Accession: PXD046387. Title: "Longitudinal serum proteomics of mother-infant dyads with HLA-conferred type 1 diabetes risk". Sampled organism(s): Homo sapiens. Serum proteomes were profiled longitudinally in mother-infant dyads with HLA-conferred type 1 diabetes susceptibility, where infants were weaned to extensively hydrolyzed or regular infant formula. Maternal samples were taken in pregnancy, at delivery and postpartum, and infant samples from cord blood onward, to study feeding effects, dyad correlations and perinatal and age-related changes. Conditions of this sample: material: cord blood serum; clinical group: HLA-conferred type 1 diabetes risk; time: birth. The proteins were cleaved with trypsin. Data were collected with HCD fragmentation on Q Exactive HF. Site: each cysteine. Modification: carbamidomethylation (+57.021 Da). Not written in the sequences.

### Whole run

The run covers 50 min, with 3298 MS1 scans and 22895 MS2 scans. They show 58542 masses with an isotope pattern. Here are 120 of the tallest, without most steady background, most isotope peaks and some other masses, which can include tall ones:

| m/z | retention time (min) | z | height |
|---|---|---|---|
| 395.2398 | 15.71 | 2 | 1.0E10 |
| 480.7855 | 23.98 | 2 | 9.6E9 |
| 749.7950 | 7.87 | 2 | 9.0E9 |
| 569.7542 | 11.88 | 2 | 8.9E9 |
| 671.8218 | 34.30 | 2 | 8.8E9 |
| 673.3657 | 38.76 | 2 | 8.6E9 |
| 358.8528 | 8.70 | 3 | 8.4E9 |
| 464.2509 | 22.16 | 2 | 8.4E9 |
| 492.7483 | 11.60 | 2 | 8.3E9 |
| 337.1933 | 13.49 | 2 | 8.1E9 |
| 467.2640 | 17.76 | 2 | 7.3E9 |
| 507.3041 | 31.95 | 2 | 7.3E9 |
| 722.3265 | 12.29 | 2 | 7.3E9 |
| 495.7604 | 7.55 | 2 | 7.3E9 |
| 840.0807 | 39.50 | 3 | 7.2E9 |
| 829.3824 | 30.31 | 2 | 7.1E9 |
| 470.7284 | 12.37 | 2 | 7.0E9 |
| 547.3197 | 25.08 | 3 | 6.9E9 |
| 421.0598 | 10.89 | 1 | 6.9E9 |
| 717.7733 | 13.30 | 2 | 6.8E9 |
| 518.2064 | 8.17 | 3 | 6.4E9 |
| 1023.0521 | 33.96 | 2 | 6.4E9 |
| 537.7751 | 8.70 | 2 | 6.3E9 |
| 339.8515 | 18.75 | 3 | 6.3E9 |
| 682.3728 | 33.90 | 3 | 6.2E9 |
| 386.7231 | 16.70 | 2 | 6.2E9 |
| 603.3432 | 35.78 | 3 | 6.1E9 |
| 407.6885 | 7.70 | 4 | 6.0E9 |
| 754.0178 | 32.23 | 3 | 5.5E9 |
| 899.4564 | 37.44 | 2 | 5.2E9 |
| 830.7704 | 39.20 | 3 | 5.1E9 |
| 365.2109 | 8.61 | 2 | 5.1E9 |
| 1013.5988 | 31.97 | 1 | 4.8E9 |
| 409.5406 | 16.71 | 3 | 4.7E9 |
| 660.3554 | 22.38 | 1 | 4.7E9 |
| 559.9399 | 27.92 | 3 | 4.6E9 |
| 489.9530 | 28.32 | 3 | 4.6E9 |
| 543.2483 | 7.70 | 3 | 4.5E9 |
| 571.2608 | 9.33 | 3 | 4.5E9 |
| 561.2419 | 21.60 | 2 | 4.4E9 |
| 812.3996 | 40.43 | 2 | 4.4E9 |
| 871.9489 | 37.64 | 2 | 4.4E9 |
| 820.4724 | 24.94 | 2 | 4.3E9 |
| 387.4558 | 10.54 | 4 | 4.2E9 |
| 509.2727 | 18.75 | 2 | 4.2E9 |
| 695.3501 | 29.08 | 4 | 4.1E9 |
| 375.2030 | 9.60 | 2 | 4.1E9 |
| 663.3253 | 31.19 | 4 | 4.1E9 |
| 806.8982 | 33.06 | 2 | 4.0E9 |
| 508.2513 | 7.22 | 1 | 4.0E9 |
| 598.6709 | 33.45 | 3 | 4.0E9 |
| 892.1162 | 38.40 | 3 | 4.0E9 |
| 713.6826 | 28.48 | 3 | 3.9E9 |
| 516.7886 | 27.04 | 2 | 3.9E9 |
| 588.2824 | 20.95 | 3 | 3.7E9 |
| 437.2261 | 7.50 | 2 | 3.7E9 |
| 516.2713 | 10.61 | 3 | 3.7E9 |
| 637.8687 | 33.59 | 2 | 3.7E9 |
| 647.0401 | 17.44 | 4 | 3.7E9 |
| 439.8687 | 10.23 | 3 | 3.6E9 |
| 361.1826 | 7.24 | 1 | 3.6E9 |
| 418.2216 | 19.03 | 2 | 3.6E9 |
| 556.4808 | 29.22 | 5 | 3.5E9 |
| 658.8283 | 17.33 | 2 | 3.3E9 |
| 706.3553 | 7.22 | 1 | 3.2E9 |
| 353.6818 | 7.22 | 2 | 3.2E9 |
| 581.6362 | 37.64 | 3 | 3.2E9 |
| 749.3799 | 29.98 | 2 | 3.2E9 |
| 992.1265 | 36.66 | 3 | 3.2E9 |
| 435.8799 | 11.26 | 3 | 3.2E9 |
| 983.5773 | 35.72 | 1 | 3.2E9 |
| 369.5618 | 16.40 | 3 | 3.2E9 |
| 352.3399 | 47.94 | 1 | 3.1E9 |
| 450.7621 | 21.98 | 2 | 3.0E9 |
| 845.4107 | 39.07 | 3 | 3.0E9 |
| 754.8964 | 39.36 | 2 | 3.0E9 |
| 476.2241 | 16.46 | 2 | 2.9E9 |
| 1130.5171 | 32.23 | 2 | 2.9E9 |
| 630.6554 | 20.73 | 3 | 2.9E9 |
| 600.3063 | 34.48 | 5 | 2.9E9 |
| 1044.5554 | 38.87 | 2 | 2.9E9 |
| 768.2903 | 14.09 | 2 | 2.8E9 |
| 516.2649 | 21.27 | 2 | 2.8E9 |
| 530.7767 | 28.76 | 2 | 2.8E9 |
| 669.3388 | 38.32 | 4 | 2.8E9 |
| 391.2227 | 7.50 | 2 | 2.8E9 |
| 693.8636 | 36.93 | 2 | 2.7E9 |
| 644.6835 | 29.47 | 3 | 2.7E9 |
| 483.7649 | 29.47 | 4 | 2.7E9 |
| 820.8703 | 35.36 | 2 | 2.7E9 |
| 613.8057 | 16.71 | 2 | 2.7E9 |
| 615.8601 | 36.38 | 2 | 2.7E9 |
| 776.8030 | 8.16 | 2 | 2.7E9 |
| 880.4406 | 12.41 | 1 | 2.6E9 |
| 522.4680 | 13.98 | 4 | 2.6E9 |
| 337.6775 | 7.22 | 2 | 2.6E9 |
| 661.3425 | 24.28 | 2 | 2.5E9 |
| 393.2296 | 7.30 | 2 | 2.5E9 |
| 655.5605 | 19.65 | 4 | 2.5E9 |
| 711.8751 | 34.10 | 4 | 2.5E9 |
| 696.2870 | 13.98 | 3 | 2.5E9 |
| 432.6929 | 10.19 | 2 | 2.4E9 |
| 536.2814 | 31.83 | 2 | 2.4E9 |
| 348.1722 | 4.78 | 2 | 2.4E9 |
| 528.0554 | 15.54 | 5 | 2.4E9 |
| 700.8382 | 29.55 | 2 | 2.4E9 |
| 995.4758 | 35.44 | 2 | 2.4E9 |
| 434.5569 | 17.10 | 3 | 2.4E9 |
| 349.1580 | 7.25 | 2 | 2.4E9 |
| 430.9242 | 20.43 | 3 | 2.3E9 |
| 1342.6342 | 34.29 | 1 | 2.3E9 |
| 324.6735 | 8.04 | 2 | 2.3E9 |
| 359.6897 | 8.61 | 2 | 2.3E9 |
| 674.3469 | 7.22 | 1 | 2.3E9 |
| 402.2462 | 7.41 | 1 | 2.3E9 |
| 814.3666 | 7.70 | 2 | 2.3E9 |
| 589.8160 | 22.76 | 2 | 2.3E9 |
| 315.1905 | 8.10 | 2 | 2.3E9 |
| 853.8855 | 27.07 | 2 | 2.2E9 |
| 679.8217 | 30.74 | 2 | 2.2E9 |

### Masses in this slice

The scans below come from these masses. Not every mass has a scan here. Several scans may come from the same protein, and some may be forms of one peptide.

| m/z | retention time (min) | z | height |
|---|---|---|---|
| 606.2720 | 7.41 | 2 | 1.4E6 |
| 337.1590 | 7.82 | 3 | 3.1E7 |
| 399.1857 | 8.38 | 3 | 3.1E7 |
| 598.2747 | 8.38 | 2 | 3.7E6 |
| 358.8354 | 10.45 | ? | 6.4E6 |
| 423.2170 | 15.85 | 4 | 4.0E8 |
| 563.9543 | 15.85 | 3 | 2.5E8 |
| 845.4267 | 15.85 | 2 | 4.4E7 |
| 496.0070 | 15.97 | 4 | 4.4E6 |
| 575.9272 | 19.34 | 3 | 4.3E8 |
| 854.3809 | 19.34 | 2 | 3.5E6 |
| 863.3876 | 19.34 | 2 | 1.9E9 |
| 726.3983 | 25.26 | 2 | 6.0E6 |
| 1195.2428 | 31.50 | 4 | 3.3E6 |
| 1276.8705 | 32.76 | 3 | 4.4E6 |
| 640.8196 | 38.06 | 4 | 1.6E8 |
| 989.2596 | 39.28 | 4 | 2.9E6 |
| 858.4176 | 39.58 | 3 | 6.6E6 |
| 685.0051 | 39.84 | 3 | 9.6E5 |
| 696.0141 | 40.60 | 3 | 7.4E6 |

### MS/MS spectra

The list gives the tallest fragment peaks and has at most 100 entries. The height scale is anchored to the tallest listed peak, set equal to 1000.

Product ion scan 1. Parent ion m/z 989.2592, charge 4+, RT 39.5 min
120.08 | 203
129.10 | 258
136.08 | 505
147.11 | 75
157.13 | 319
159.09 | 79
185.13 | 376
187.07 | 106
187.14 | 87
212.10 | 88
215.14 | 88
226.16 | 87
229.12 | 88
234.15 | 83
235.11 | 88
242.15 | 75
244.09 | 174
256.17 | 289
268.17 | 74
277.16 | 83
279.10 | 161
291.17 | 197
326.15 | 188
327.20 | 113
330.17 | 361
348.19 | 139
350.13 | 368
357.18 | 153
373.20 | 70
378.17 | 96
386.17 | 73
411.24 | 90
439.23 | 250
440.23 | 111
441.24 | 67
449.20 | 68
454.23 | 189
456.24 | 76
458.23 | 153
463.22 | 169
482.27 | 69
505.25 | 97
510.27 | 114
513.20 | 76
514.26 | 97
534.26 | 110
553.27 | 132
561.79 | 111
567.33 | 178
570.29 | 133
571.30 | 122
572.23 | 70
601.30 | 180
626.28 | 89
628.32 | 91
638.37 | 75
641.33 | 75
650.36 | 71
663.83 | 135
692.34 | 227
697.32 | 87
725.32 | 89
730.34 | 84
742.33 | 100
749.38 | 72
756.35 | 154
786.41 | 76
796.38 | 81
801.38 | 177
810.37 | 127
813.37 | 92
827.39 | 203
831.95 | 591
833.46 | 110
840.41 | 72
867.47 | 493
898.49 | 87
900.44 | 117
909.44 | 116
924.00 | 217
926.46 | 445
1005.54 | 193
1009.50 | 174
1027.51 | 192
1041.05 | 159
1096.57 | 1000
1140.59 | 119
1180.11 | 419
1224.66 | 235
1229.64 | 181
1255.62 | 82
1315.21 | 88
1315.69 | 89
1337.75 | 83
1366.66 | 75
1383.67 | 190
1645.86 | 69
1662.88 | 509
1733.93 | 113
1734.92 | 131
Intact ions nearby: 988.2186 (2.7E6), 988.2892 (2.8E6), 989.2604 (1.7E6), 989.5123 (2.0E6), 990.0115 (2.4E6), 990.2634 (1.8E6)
Assignment: AIAANEADAVTLDAGLVYDAYLAPNNLKPVVAEFYGSK [0.99]
Source protein: Serotransferrin (TF, P02787)
Matched peaks: Imm-F 120.08, y1-H2O 129.10, Imm-Y 136.08, y1 147.11, a2 157.13, b2 185.13, internal AD 187.07, internal TL-CO 187.14, internal PN 212.10, internal TL 215.14, internal KP 226.16, internal LD 229.12, y2 234.15, internal AY 235.11, internal AGL 242.15, internal NE 244.09, b3 256.17, internal YL 277.16, internal YD 279.10, y3 291.17, internal PNN 326.15, b4 327.20, internal TLD 330.17, internal AYL 348.19, internal YDA 350.13, internal ADAV 357.18, internal VYD 378.17, internal AANE 386.17, internal PNNL 439.23, b5 441.24, internal VYDA 449.20, y4 454.23, internal DAYL 463.22, internal YDAY 513.20, b6-NH3 553.27, internal PNNLK 567.33, b6 570.29, y5 601.30, b7 641.33, y6 730.34, b8 756.35, y7 801.38, b9-NH3 810.37, b9 827.39, y15^2+ 831.95, y16^2+ 867.47, y8 900.44, b10-NH3 909.44, y17^2+ 924.00, b10 926.46, y18^2+ 1005.54, b11-H2O 1009.50, b11 1027.51, y19^2+ 1041.05, y10 1096.57, b12 1140.59, y21^2+ 1180.11, y11 1224.66, y22^2+ 1229.64, b13 1255.62, y12 1337.75, b15-NH3 1366.66, b15 1383.67, y15-NH3 1645.86, y15 1662.88, y16 1733.93

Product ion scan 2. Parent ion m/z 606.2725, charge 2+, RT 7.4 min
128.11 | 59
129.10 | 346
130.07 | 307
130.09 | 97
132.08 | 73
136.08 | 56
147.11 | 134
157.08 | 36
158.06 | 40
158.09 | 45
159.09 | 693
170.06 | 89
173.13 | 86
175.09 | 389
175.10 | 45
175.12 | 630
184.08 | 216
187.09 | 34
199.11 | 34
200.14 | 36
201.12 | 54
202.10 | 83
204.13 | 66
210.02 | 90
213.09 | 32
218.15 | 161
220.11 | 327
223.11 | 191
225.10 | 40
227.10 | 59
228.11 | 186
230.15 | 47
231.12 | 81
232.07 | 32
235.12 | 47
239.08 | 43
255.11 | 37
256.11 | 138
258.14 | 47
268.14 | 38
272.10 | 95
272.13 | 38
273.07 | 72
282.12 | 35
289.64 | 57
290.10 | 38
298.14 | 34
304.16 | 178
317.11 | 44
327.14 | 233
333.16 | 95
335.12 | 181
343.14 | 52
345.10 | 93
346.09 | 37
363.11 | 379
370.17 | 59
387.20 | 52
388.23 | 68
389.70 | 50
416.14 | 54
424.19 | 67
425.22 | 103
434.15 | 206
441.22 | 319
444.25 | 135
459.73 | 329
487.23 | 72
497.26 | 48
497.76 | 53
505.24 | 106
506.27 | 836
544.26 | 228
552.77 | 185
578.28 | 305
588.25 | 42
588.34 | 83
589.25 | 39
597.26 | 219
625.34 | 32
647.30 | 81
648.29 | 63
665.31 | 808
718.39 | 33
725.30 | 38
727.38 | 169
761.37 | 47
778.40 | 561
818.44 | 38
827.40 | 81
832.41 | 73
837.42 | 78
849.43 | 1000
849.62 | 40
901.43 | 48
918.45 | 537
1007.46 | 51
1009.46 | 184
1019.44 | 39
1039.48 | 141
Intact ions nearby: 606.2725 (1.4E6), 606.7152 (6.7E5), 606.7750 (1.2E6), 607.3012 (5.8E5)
Assignment: W(+15.99)CALSHHER [0.90]
Source protein: Serotransferrin (TF, P02787)
Matched peaks: y1-NH3 158.09, Imm-W 159.09, internal LS-CO 173.13, a1 175.09, y1 175.12, internal LS 201.12, internal SH 225.10, internal CA 232.07, y4^2+ 289.64, y2 304.16, y5^2+ 333.16, a2 335.12, b2-H2O 345.10, b2 363.11, y6^2+ 389.70, b3-H2O 416.14, y3-NH3 424.19, y7^2+ 425.22, b3 434.15, y3 441.22, y8^2+ 505.24, y4 578.28, precursor-H2O^2+ 597.26, y5-H2O 647.30, y5-NH3 648.29, y5 665.31, y6-NH3 761.37, y6 778.40, y7-NH3 832.41, y7 849.43, y8 1009.46

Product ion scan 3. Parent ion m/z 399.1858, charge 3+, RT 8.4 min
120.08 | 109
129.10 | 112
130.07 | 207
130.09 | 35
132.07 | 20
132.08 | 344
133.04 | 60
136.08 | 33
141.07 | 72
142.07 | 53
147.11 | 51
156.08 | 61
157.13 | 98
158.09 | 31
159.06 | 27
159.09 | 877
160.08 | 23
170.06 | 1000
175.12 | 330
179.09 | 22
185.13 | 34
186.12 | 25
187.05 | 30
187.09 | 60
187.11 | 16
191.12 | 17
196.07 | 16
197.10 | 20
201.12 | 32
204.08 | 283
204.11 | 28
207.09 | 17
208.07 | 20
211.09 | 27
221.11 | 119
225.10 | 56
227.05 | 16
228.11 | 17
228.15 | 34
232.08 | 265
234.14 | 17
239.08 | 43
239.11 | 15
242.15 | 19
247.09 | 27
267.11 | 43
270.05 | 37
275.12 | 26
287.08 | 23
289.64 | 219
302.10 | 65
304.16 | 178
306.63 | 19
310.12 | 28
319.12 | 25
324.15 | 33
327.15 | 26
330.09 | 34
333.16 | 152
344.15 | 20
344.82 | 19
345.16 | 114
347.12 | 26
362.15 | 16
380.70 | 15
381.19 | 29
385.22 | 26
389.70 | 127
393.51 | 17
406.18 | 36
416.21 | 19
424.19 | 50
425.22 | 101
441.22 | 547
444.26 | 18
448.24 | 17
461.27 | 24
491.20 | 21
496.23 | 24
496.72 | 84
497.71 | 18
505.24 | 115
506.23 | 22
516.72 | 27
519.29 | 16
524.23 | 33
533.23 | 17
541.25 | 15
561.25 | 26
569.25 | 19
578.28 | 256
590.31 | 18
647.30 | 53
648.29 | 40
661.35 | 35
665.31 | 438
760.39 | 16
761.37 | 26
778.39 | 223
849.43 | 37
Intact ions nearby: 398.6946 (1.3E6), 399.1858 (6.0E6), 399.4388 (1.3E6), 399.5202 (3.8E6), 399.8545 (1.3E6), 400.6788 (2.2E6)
Against scan 2, this peptide measures about 15.99 Da lighter. The peaks in common include scan 2's y4^2+, y5, y5^2+, y6, y6^2+, y7, y7^2+ and y8^2+. Moved by the same mass: that scan's b2 to 347.12.
Assignment: WCALSHHER [0.99]
Source protein: Serotransferrin (TF, P02787)
Matched peaks: Imm-C(cam) 133.04, internal AL-CO 157.13, y1-NH3 158.09, Imm-W 159.09, y1 175.12, internal AL 185.13, internal SH-CO 197.10, internal LS 201.12, internal CA-CO 204.08, internal SH-H2O 207.09, y3^2+ 221.11, internal SH 225.10, internal CA 232.08, internal HE-CO 239.11, internal HE 267.11, internal HH 275.12, y4^2+ 289.64, y2 304.16, a2 319.12, y5-H2O^2+ 324.15, y5^2+ 333.16, internal CAL 345.16, b2 347.12, y6-H2O^2+ 380.70, y6-NH3^2+ 381.19, y6^2+ 389.70, precursor-NH3^3+ 393.51, y7-H2O^2+ 416.21, y3-NH3 424.19, y7^2+ 425.22, y3 441.22, internal SHHE 491.20, y8-H2O^2+ 496.23, y8-NH3^2+ 496.72, y8^2+ 505.24, y4-NH3 561.25, y4 578.28, y5-H2O 647.30, y5 665.31, y6-H2O 760.39, y6-NH3 761.37, y6 778.39, y7 849.43

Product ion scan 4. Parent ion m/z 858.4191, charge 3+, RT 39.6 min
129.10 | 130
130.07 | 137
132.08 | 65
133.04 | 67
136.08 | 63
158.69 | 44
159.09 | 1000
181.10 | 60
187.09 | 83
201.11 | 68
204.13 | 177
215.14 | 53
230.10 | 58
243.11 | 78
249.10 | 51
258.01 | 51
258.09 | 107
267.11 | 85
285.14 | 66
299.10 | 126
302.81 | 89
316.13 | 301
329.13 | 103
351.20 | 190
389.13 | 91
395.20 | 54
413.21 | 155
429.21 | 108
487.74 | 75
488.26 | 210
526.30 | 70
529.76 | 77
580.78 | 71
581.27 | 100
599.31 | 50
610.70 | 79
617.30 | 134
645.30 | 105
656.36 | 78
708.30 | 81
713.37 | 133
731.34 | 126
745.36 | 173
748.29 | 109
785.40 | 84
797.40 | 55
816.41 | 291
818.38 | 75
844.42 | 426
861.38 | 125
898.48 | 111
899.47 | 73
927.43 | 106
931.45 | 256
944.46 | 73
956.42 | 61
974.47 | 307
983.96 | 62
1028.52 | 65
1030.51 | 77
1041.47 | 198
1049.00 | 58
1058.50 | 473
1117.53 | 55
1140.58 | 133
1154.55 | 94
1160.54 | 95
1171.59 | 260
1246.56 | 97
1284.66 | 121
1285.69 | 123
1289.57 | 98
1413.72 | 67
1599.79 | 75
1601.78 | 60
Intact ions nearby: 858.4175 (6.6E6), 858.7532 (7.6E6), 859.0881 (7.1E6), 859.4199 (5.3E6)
Assignment: (+43.01)-SMGGKEDLIWELLNQAQEHFGK [0.65]; else none of these [0.35]
Source protein: Serotransferrin (TF, P02787), if the peptide is right
Matched peaks: y1-H2O 129.10, Imm-W 159.09, y2 204.13, internal NQ 243.11, internal EH-H2O 249.10, internal EH 267.11, internal HF 285.14, internal WE 316.13, y3 351.20, internal IWE 429.21, b9^2+ 487.74, y4 488.26, y9^2+ 529.76, b10^2+ 580.78, y5 617.30, b11^2+ 645.30, y6 745.36, b7 748.29, y7 816.41, b8 861.38, y8-NH3 927.43, y8 944.46, b9 974.47, y9-NH3 1041.47, y9 1058.50, y10-NH3 1154.55, b10 1160.54, y10 1171.59, y11 1284.66, b11 1289.57, y12 1413.72, y13 1599.79

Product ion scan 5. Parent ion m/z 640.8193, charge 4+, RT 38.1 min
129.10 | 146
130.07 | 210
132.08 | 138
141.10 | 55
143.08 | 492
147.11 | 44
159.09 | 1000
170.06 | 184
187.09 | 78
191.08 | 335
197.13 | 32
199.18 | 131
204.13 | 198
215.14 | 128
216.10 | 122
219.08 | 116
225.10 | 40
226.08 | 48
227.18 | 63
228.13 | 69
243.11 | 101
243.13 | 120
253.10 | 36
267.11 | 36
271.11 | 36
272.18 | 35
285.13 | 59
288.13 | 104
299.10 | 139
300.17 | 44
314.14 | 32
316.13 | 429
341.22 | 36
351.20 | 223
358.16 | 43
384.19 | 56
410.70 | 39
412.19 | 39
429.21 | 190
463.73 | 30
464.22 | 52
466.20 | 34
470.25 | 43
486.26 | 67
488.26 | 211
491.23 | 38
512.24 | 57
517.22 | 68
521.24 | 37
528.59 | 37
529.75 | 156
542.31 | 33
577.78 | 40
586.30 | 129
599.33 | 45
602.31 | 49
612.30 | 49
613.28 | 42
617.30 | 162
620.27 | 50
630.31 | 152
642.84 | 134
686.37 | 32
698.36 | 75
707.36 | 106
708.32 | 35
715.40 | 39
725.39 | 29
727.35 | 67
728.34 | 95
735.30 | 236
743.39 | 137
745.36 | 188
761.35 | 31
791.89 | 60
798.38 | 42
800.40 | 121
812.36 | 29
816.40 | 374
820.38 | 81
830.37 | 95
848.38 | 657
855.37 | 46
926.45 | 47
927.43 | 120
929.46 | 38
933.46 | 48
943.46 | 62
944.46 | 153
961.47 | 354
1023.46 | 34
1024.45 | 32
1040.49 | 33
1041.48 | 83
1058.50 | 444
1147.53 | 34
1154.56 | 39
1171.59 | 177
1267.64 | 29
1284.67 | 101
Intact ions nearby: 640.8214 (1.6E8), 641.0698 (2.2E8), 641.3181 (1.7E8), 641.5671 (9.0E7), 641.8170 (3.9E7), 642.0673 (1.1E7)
Assignment: SM(+15.99)GGK(+14.02)EDLIWELLNQAQEHFGK [0.60]; else SM(+15.99)GGKE(+14.02)DLIWELLNQAQEHFGK [0.20]; else none of these [0.20]
Source protein: Serotransferrin (TF, P02787), if the peptide is right
Matched peaks for the leading candidate: y1-H2O 129.10, y1 147.11, Imm-W 159.09, internal LI-CO 199.18, y2 204.13, internal EL-CO 215.14, internal LI 227.18, internal LN 228.13, internal NQ 243.11, internal EL 243.13, internal EH 267.11, internal IW-CO 272.18, internal HF 285.13, internal WE-CO 288.13, internal IW 300.17, internal NQA 314.14, internal WE 316.13, internal LLN 341.22, y3 351.20, internal EDL 358.16, internal IWE 429.21, y8-H2O^2+ 463.73, y8-NH3^2+ 464.22, internal AQEH 466.20, y4 488.26, b5 491.23, y9-NH3^2+ 521.24, y9^2+ 529.75, y10-NH3^2+ 577.78, y10^2+ 586.30, y5 617.30, b6 620.27, y11^2+ 642.84, y12-H2O^2+ 698.36, y12^2+ 707.36, y6-H2O 727.35, y6-NH3 728.34, b7 735.30, y6 745.36, y13-NH3^2+ 791.89, y13^2+ 800.40, y7 816.40, a8 820.38, b8-H2O 830.37, b8 848.38, y8-H2O 926.45, y8-NH3 927.43, a9 933.46, b9-H2O 943.46, y8 944.46, b9 961.47, y9-H2O 1040.49, y9-NH3 1041.48, y9 1058.50, y10-NH3 1154.56, y10 1171.59, y11-NH3 1267.64, y11 1284.67

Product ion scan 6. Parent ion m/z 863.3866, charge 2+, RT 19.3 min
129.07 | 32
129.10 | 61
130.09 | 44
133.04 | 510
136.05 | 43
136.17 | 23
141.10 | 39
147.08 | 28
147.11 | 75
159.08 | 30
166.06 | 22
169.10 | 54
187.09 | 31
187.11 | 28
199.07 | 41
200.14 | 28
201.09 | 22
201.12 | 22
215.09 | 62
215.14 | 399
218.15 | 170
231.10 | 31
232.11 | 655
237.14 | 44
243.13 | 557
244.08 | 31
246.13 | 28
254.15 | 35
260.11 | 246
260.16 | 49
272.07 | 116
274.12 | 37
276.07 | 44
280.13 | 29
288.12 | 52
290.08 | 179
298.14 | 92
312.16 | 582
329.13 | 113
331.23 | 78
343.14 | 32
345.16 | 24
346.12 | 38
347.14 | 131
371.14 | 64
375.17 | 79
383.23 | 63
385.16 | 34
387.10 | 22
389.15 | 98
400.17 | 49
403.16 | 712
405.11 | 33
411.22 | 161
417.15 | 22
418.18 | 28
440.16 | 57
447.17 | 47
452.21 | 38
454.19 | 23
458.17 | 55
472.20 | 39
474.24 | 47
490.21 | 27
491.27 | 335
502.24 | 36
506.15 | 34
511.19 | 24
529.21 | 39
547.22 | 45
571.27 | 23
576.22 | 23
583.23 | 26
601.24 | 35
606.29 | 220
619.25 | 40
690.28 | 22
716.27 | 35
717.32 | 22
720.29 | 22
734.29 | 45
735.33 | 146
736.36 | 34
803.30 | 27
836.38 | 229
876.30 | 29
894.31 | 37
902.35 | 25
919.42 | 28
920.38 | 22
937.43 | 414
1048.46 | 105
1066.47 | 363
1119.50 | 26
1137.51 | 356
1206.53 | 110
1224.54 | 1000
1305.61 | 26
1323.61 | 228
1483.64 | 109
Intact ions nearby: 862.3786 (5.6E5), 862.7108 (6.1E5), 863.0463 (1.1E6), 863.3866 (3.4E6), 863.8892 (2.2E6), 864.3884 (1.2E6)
Assignment: IECVSAETTEDCIAK [0.99]
Source protein: Serotransferrin (TF, P02787)
Matched peaks: y1-H2O 129.10, y1-NH3 130.09, Imm-C(cam) 133.04, y1 147.11, internal SA 159.08, internal VS-H2O 169.10, internal VS 187.11, y2-H2O 200.14, internal AE 201.09, y2-NH3 201.12, a2 215.14, y2 218.15, internal ET 231.10, internal CV-CO 232.11, b2 243.13, internal CI-CO 246.13, internal CV 260.11, internal EC-H2O 272.07, internal CI 274.12, internal DC 276.07, internal SAE 288.12, internal EC 290.08, internal CVS-H2O 329.13, y3 331.23, internal CIA 345.16, internal TED 346.12, internal CVS 347.14, internal ECV-H2O 371.14, a3 375.17, b3-H2O 385.16, internal EDC-H2O 387.10, internal ECV 389.15, b3 403.16, internal EDC 405.11, internal CVSA 418.18, internal TTED 447.17, y4-NH3 474.24, y4 491.27, b4 502.24, internal TEDC 506.15, y5 606.29, y6-H2O 717.32, y6 735.33, y7 836.38, y8-H2O 919.42, y8 937.43, y9-H2O 1048.46, y9 1066.47, y10-H2O 1119.50, y10 1137.51, y11-H2O 1206.53, y11 1224.54, y12-H2O 1305.61, y12 1323.61, y13 1483.64

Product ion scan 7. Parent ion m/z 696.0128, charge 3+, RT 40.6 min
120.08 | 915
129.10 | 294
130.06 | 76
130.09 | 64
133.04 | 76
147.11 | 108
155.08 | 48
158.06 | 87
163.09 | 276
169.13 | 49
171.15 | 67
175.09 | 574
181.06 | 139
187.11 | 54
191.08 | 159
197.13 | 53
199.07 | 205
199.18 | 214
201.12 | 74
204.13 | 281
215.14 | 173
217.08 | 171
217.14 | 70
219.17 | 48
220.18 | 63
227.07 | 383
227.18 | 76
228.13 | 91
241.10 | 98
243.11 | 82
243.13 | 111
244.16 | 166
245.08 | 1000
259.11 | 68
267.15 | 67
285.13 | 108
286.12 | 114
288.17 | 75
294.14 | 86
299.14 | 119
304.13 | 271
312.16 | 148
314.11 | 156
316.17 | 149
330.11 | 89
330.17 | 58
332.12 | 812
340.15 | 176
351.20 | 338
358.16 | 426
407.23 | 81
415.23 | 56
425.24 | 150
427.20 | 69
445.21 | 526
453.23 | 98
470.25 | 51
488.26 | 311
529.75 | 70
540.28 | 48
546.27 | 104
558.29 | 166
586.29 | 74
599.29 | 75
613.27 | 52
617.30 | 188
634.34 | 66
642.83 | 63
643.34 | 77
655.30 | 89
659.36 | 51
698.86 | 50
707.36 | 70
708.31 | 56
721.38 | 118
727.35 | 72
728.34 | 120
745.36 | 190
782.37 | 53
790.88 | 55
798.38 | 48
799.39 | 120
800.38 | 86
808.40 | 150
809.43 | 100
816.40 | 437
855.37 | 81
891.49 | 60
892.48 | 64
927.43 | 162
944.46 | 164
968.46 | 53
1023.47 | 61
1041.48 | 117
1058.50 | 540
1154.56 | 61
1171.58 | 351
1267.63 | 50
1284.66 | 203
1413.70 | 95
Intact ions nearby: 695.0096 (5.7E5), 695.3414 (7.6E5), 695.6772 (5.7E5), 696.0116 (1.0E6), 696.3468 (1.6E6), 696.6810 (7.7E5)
Assignment: EDLIW(+15.99)ELLNQAQEHFGK [0.90]
Source protein: Serotransferrin (TF, P02787)
Matched peaks: Imm-F 120.08, y1-H2O 129.10, y1-NH3 130.09, y1 147.11, y2-NH3 187.11, internal LI-CO 199.18, y2 204.13, internal EL-CO 215.14, a2 217.08, b2-H2O 227.07, internal LI 227.18, internal LN 228.13, internal NQ 243.11, internal EL 243.13, b2 245.08, internal HF 285.13, internal IW(+15.99)-CO 288.17, internal W(+15.99)E-CO 304.13, internal W(+15.99)E-H2O 314.11, internal IW(+15.99) 316.17, a3 330.17, internal W(+15.99)E 332.12, b3-H2O 340.15, y3 351.20, b3 358.16, internal IW(+15.99)E-H2O 427.20, internal IW(+15.99)E 445.21, b4-H2O 453.23, y4-H2O 470.25, y4 488.26, y9^2+ 529.75, internal LIW(+15.99)E 558.29, y10^2+ 586.29, y5-H2O 599.29, y5 617.30, y11^2+ 642.83, y11^2+ 13C 643.34, b5-H2O 655.30, y12^2+ 707.36, y6-H2O 727.35, y6-NH3 728.34, y6 745.36, y7-H2O 798.38, y13^2+ 808.40, y7 816.40, y8-NH3 927.43, y8 944.46, y9-NH3 1041.48, y9 1058.50, y10-NH3 1154.56, y10 1171.58, y11-NH3 1267.63, y11 1284.66, y12 1413.70

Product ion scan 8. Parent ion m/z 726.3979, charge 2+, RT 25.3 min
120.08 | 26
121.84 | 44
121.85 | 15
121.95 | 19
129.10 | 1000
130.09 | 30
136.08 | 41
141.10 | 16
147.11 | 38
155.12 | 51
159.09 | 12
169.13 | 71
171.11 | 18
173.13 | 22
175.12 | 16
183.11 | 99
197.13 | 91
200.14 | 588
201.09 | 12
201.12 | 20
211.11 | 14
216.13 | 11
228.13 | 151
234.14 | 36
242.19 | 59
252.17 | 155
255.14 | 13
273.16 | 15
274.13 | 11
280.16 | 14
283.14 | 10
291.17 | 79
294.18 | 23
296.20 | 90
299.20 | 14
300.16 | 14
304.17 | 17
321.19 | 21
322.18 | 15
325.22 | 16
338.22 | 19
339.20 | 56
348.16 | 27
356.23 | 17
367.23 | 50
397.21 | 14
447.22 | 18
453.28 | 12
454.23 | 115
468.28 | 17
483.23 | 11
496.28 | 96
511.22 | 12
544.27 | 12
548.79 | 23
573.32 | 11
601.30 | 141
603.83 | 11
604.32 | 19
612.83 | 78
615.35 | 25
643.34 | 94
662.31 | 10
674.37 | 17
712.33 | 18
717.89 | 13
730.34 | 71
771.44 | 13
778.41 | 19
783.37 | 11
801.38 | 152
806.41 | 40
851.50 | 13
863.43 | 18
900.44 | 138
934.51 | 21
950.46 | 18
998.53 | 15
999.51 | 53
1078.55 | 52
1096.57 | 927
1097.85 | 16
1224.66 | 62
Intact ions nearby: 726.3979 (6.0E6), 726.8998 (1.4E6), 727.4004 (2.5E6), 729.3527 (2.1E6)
Relative to scan 1, this peptide measures about 2502.23 Da lighter. The peaks in common include scan 1's y3, y4, y5, y6, y7, y8, y10 and y11.
Assignment: NLKPVVAEFYGSK [0.99]
Source protein: Serotransferrin (TF, P02787)
Matched peaks: Imm-F 120.08, y1-H2O 129.10, y1-NH3 130.09, Imm-Y 136.08, y1 147.11, internal PV-CO 169.13, internal VA 171.11, internal PV 197.13, a2 200.14, internal AE 201.09, b2-NH3 211.11, y2-H2O 216.13, b2 228.13, y2 234.14, internal LK 242.19, y3-H2O 273.16, y3 291.17, internal PVV 296.20, internal VAE 300.16, internal KPV 325.22, b3-H2O 338.22, b3-NH3 339.20, internal AEF 348.16, b3 356.23, internal PVVA 367.23, internal VAEF 447.22, b4 453.28, y4 454.23, internal PVVAE 496.28, internal AEFY 511.22, y10^2+ 548.79, y5 601.30, y11-H2O^2+ 603.83, y11-NH3^2+ 604.32, y11^2+ 612.83, internal PVVAEF 643.34, y6-H2O 712.33, y6 730.34, y7-H2O 783.37, y7 801.38, b8 851.50, y8 900.44, y9 999.51, y10-H2O 1078.55, y10 1096.57, y11 1224.66

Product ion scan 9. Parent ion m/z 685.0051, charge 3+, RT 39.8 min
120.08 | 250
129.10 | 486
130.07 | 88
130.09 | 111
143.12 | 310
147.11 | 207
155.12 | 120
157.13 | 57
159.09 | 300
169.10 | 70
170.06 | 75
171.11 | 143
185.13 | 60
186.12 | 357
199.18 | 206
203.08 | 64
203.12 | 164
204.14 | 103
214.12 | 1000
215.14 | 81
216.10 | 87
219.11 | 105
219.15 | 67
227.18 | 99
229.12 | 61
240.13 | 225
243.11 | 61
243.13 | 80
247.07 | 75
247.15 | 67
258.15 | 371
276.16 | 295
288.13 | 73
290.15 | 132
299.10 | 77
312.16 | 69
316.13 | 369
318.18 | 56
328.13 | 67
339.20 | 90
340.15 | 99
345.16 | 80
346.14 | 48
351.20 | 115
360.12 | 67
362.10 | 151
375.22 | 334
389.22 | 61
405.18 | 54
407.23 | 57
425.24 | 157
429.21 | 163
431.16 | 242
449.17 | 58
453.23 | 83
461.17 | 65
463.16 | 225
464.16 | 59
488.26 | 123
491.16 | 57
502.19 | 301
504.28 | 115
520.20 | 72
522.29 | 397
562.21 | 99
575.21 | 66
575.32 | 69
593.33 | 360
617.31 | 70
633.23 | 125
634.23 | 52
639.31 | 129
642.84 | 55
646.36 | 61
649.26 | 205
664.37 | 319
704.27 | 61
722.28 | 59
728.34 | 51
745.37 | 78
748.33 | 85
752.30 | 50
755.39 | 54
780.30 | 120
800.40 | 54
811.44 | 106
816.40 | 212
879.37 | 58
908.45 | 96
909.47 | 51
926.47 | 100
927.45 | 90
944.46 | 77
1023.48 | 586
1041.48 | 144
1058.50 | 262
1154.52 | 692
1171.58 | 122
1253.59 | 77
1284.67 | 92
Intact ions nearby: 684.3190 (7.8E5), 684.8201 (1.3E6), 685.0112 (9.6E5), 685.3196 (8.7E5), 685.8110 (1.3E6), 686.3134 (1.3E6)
Assignment: no reliable match

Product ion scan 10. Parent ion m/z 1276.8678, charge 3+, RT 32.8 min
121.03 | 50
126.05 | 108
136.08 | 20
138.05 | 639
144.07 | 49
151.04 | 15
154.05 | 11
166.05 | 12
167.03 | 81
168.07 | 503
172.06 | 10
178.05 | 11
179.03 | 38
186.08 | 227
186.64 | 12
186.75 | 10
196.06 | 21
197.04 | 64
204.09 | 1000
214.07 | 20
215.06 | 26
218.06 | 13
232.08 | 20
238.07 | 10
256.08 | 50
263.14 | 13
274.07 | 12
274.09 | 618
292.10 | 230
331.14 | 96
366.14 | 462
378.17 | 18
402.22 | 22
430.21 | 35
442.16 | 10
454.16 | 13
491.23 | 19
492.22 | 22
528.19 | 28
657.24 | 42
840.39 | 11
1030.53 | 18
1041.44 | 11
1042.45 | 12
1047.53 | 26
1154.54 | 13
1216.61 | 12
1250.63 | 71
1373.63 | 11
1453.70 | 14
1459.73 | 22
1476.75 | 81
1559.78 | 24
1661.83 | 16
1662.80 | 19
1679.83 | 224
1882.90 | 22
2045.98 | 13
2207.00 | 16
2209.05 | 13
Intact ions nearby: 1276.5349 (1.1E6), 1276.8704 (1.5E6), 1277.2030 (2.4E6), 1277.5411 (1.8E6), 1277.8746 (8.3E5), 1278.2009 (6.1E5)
Assignment: CGLVPVLAENYNK plus an N-glycan near 2352 Da; its composition is open [0.90]
Source protein: Serotransferrin (TF, P02787)
Matched peaks: Imm-Y 136.08, oxonium HexNAc fragment 138.05, oxonium HexNAc fragment 144.07, oxonium HexNAc-2H2O 168.07, oxonium HexNAc-H2O 186.08, oxonium HexNAc 204.09, b2 218.06, oxonium NeuAc-H2O 274.09, oxonium NeuAc 292.10, b3 331.14, oxonium HexHexNAc 366.14, a4 402.22, b4 430.21, oxonium Hex2HexNAc 528.19, oxonium HexHexNAcNeuAc 657.24, y9-NH3 1030.53, y9 1047.53, b11 1216.61, Y0 1476.75, Y1 1679.83, Y2 1882.90, Y4 2207.00

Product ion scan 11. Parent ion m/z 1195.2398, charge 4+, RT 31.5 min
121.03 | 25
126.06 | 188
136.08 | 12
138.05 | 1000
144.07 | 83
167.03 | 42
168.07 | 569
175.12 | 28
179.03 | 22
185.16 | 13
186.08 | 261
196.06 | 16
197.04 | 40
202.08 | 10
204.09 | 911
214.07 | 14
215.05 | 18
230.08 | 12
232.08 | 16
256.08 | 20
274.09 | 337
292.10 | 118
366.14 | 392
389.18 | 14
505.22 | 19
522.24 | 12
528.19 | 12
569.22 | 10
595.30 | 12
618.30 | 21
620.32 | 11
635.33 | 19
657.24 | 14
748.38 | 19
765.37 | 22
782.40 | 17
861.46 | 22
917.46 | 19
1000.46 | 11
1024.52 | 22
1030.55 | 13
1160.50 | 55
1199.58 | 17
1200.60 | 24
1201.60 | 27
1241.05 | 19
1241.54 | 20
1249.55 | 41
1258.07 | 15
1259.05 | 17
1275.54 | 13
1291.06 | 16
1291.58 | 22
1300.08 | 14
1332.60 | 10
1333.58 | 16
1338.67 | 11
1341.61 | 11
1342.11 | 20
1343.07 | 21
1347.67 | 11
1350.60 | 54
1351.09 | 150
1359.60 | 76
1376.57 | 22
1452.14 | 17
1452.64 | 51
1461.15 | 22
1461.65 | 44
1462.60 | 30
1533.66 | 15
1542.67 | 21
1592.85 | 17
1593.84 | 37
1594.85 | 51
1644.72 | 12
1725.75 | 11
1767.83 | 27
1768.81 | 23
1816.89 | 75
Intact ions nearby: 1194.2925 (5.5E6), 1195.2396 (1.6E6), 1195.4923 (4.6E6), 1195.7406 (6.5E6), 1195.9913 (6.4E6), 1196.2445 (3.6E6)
Assignment: QQQHLFGSNVTDCSGNFCLFR with an N-glycan of about 2263 Da, composition not settled [0.90]
Source protein: Serotransferrin (TF, P02787)
Matched peaks: oxonium HexNAc fragment 138.05, oxonium HexNAc fragment 144.07, oxonium HexNAc-2H2O 168.07, y1 175.12, oxonium HexNAc-H2O 186.08, internal SN 202.08, oxonium HexNAc 204.09, oxonium NeuAc-H2O 274.09, oxonium NeuAc 292.10, oxonium HexHexNAc 366.14, b4-NH3 505.22, b4 522.24, oxonium Hex2HexNAc 528.19, y4 595.30, b5-NH3 618.30, b5 635.33, oxonium HexHexNAcNeuAc 657.24, b6-NH3 765.37, b6 782.40, y8 1000.46, y9 1160.50, Y0^2+ 1258.07, y10 1275.54, Y1^2+ 1359.60, y11 1376.57, Y2^2+ 1461.15, Y2^2+ 13C 1461.65

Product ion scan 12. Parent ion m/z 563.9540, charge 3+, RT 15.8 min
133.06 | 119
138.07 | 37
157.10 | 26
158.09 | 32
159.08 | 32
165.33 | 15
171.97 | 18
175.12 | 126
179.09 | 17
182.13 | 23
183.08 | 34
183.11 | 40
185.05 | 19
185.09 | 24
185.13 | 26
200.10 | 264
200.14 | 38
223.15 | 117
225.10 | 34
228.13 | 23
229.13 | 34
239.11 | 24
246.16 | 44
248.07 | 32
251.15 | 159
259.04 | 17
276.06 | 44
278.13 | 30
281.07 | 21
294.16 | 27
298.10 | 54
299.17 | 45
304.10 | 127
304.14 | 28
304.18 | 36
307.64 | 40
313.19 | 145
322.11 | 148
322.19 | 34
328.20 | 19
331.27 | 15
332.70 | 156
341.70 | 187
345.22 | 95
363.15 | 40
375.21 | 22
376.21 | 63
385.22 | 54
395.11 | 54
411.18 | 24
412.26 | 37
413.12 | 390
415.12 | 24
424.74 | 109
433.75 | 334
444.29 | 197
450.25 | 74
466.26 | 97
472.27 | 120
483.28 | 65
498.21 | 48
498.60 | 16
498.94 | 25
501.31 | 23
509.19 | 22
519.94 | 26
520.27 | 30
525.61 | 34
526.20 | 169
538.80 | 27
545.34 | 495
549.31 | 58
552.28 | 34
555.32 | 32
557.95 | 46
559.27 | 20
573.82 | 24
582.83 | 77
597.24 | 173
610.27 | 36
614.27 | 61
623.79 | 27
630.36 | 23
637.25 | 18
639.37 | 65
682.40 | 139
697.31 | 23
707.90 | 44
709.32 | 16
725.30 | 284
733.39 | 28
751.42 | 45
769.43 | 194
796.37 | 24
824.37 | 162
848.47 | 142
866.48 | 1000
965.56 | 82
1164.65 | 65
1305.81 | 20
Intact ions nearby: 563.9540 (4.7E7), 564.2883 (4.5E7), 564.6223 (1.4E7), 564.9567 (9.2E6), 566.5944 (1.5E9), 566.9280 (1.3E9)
Assignment: DCHLAQVPSHTVVAR [0.99]
Source protein: Serotransferrin (TF, P02787)
Matched peaks: internal PS-CO 157.10, y1-NH3 158.09, y1 175.12, internal PS 185.09, internal LA 185.13, internal AQ 200.10, internal QV-CO 200.14, internal HL-CO 223.15, internal SH 225.10, internal QV 228.13, y2-NH3 229.13, internal HT 239.11, y2 246.16, a2 248.07, internal HL 251.15, b2 276.06, internal CH 298.10, internal AQV 299.17, internal LAQ 313.19, internal HLA 322.19, y3-NH3 328.20, y6-H2O^2+ 332.70, y6^2+ 341.70, y3 345.22, b6^2+ 363.15, y7-H2O^2+ 376.21, y7^2+ 385.22, b3-H2O 395.11, internal CHL 411.18, internal LAQV 412.26, b3 413.12, y8-H2O^2+ 424.74, y8^2+ 433.75, y4 444.29, internal HLAQ 450.25, y13^3+ 472.27, y9^2+ 483.28, a4 498.21, y14^3+ 525.61, b4 526.20, y10-NH3^2+ 538.80, y5 545.34, precursor-H2O^3+ 557.95, y11-H2O^2+ 573.82, y11^2+ 582.83, b5 597.24, b11^2+ 623.79, y12-H2O^2+ 630.36, y12^2+ 639.37, y6 682.40, a6 697.31, y13^2+ 707.90, b6 725.30, y7-H2O 751.42, y7 769.43, a7 796.37, b7 824.37, y8-H2O 848.47, y8 866.48, y9 965.56, y11 1164.65

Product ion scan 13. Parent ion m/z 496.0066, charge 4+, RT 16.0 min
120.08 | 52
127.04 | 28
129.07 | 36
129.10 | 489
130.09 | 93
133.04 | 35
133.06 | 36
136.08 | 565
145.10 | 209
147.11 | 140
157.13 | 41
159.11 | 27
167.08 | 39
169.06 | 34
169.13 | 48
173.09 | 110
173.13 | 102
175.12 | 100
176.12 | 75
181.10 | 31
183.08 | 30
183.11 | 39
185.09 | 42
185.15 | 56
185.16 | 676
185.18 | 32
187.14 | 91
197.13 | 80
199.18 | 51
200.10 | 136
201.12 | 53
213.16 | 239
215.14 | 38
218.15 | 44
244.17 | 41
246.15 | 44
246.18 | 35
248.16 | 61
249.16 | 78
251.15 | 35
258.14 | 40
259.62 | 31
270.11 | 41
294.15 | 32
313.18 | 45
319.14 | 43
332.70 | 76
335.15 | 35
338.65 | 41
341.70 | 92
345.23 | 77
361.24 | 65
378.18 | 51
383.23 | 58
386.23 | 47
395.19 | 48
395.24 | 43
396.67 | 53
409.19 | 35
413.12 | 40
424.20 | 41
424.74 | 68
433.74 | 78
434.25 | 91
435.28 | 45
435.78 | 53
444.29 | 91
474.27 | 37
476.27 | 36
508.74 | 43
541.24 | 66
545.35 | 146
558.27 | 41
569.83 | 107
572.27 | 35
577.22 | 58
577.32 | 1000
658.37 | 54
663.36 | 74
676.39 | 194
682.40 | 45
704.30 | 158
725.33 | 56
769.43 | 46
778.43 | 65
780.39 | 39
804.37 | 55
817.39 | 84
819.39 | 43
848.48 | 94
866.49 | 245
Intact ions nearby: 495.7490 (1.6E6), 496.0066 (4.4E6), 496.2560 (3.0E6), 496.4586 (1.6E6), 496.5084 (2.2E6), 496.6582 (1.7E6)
Relative to scan 12, the neutral mass is about 291.16 Da heavier. Recurring here: that scan's y3, y4, y5, y6, y6^2+, y7, y8 and y8^2+. Moved by the same mass, divided by the ion's charge: scan 12's b3 to 704.30 (b5 here), b6^2+ to 508.74 (b8^2+ here).
Assignment: YKDCHLAQVPSHTVVAR [0.99]
Source protein: Serotransferrin (TF, P02787)
Matched peaks: Imm-C(cam) 133.04, Imm-Y 136.08, y1 175.12, y2 246.15, y6-H2O^2+ 332.70, y6^2+ 341.70, y3 345.23, b6^2+ 409.19, internal DCH 413.12, y8-H2O^2+ 424.74, y8^2+ 433.74, y4 444.29, y9-H2O^2+ 474.27, b8^2+ 508.74, y5 545.35, b9^2+ 558.27, y6 682.40, b5 704.30, y7 769.43, y8-H2O 848.48, y8 866.49

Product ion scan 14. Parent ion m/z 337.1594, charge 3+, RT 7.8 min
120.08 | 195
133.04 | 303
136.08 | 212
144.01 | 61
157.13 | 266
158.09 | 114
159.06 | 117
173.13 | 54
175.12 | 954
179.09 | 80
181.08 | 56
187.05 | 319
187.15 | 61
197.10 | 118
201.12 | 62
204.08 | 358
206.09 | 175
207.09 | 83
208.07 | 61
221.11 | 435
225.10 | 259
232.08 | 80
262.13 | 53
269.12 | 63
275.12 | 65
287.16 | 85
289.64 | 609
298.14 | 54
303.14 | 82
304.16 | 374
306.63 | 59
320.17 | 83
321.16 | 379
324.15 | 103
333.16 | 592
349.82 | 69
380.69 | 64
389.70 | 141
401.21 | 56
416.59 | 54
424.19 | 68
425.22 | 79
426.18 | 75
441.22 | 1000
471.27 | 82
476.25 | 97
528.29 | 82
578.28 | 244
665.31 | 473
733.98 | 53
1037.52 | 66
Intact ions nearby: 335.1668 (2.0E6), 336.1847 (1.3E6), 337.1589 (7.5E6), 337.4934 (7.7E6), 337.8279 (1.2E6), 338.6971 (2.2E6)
Relative to scan 3, this peptide measures about 186.08 Da lighter. Recurring here: that scan's y3, y3^2+, y4, y4^2+, y5, y5^2+, y6^2+ and y7^2+.
Assignment: CALSHHER [0.99]
Source protein: Serotransferrin (TF, P02787)
Matched peaks: a1 133.04, y1-NH3 158.09, internal LS-CO 173.13, y1 175.12, internal SH-CO 197.10, internal LS 201.12, a2 204.08, internal SH-H2O 207.09, y3^2+ 221.11, internal SH 225.10, b2 232.08, internal HH 275.12, y4^2+ 289.64, y2 304.16, y5-H2O^2+ 324.15, y5^2+ 333.16, y6-H2O^2+ 380.69, y6^2+ 389.70, y3-NH3 424.19, y7^2+ 425.22, y3 441.22, y4 578.28, y5 665.31

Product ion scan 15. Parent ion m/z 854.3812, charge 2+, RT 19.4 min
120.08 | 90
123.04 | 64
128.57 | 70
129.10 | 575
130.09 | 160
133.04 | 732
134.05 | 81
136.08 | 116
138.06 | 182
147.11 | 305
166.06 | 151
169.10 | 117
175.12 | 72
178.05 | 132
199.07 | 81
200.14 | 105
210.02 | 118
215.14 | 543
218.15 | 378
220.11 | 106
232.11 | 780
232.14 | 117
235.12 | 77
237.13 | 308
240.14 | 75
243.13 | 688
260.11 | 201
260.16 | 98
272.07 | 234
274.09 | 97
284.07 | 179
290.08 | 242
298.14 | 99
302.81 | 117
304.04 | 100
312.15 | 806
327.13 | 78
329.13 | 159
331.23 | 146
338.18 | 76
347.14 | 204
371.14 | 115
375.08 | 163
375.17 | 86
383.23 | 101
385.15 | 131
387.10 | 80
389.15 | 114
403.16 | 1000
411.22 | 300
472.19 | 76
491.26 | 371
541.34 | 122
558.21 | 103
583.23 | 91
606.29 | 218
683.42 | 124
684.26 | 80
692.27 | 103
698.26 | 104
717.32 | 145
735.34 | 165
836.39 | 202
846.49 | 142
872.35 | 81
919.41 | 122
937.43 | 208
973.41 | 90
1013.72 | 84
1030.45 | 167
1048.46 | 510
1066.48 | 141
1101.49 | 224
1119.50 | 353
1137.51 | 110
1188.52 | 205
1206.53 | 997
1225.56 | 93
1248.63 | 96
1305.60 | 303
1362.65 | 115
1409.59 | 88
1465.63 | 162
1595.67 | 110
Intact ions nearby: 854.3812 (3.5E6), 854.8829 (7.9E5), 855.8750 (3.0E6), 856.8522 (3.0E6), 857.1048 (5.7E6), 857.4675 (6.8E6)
Assignment: none found

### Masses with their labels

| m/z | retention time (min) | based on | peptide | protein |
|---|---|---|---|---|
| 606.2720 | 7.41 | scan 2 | W(+15.99)CALSHHER | TF |
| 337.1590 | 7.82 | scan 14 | CALSHHER | TF |
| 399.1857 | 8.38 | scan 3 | WCALSHHER | TF |
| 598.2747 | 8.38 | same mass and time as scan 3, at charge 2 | WCALSHHER | TF |
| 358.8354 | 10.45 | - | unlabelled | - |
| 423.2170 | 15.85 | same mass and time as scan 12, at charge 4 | DCHLAQVPSHTVVAR | TF |
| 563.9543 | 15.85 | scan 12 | DCHLAQVPSHTVVAR | TF |
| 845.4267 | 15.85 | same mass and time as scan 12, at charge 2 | DCHLAQVPSHTVVAR | TF |
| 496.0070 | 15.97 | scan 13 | YKDCHLAQVPSHTVVAR | TF |
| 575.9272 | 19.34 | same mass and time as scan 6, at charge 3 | IECVSAETTEDCIAK | TF |
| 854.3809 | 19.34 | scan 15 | unlabelled | - |
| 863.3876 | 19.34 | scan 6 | IECVSAETTEDCIAK | TF |
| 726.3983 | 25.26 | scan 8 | NLKPVVAEFYGSK | TF |
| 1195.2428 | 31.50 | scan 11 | QQQHLFGSNVTDCSGNFCLFR, glycosylated (about 2263 Da of glycan, composition uncertain) | TF |
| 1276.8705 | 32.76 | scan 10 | CGLVPVLAENYNK plus an N-glycan near 2352 Da; its composition is open | TF |
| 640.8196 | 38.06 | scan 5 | SM(+15.99)GGK(+14.02)EDLIWELLNQAQEHFGK (uncertain) | TF, if the peptide is right |
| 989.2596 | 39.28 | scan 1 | AIAANEADAVTLDAGLVYDAYLAPNNLKPVVAEFYGSK | TF |
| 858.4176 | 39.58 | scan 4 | (+43.01)-SMGGKEDLIWELLNQAQEHFGK (uncertain) | TF, if the peptide is right |
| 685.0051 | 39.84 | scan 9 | unlabelled | - |
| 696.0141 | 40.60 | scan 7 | EDLIW(+15.99)ELLNQAQEHFGK | TF |

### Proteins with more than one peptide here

- Scans 1, 2, 3, 6, 7, 8, 10, 11, 12, 13 and 14: 10 peptides of Serotransferrin (TF, P02787). These scans cover residues 70-107, 257-273, 279-295, 363-371, 385-399, 421-433 and 622-642 of its 698 residues. Scans 4 and 5 may belong here too.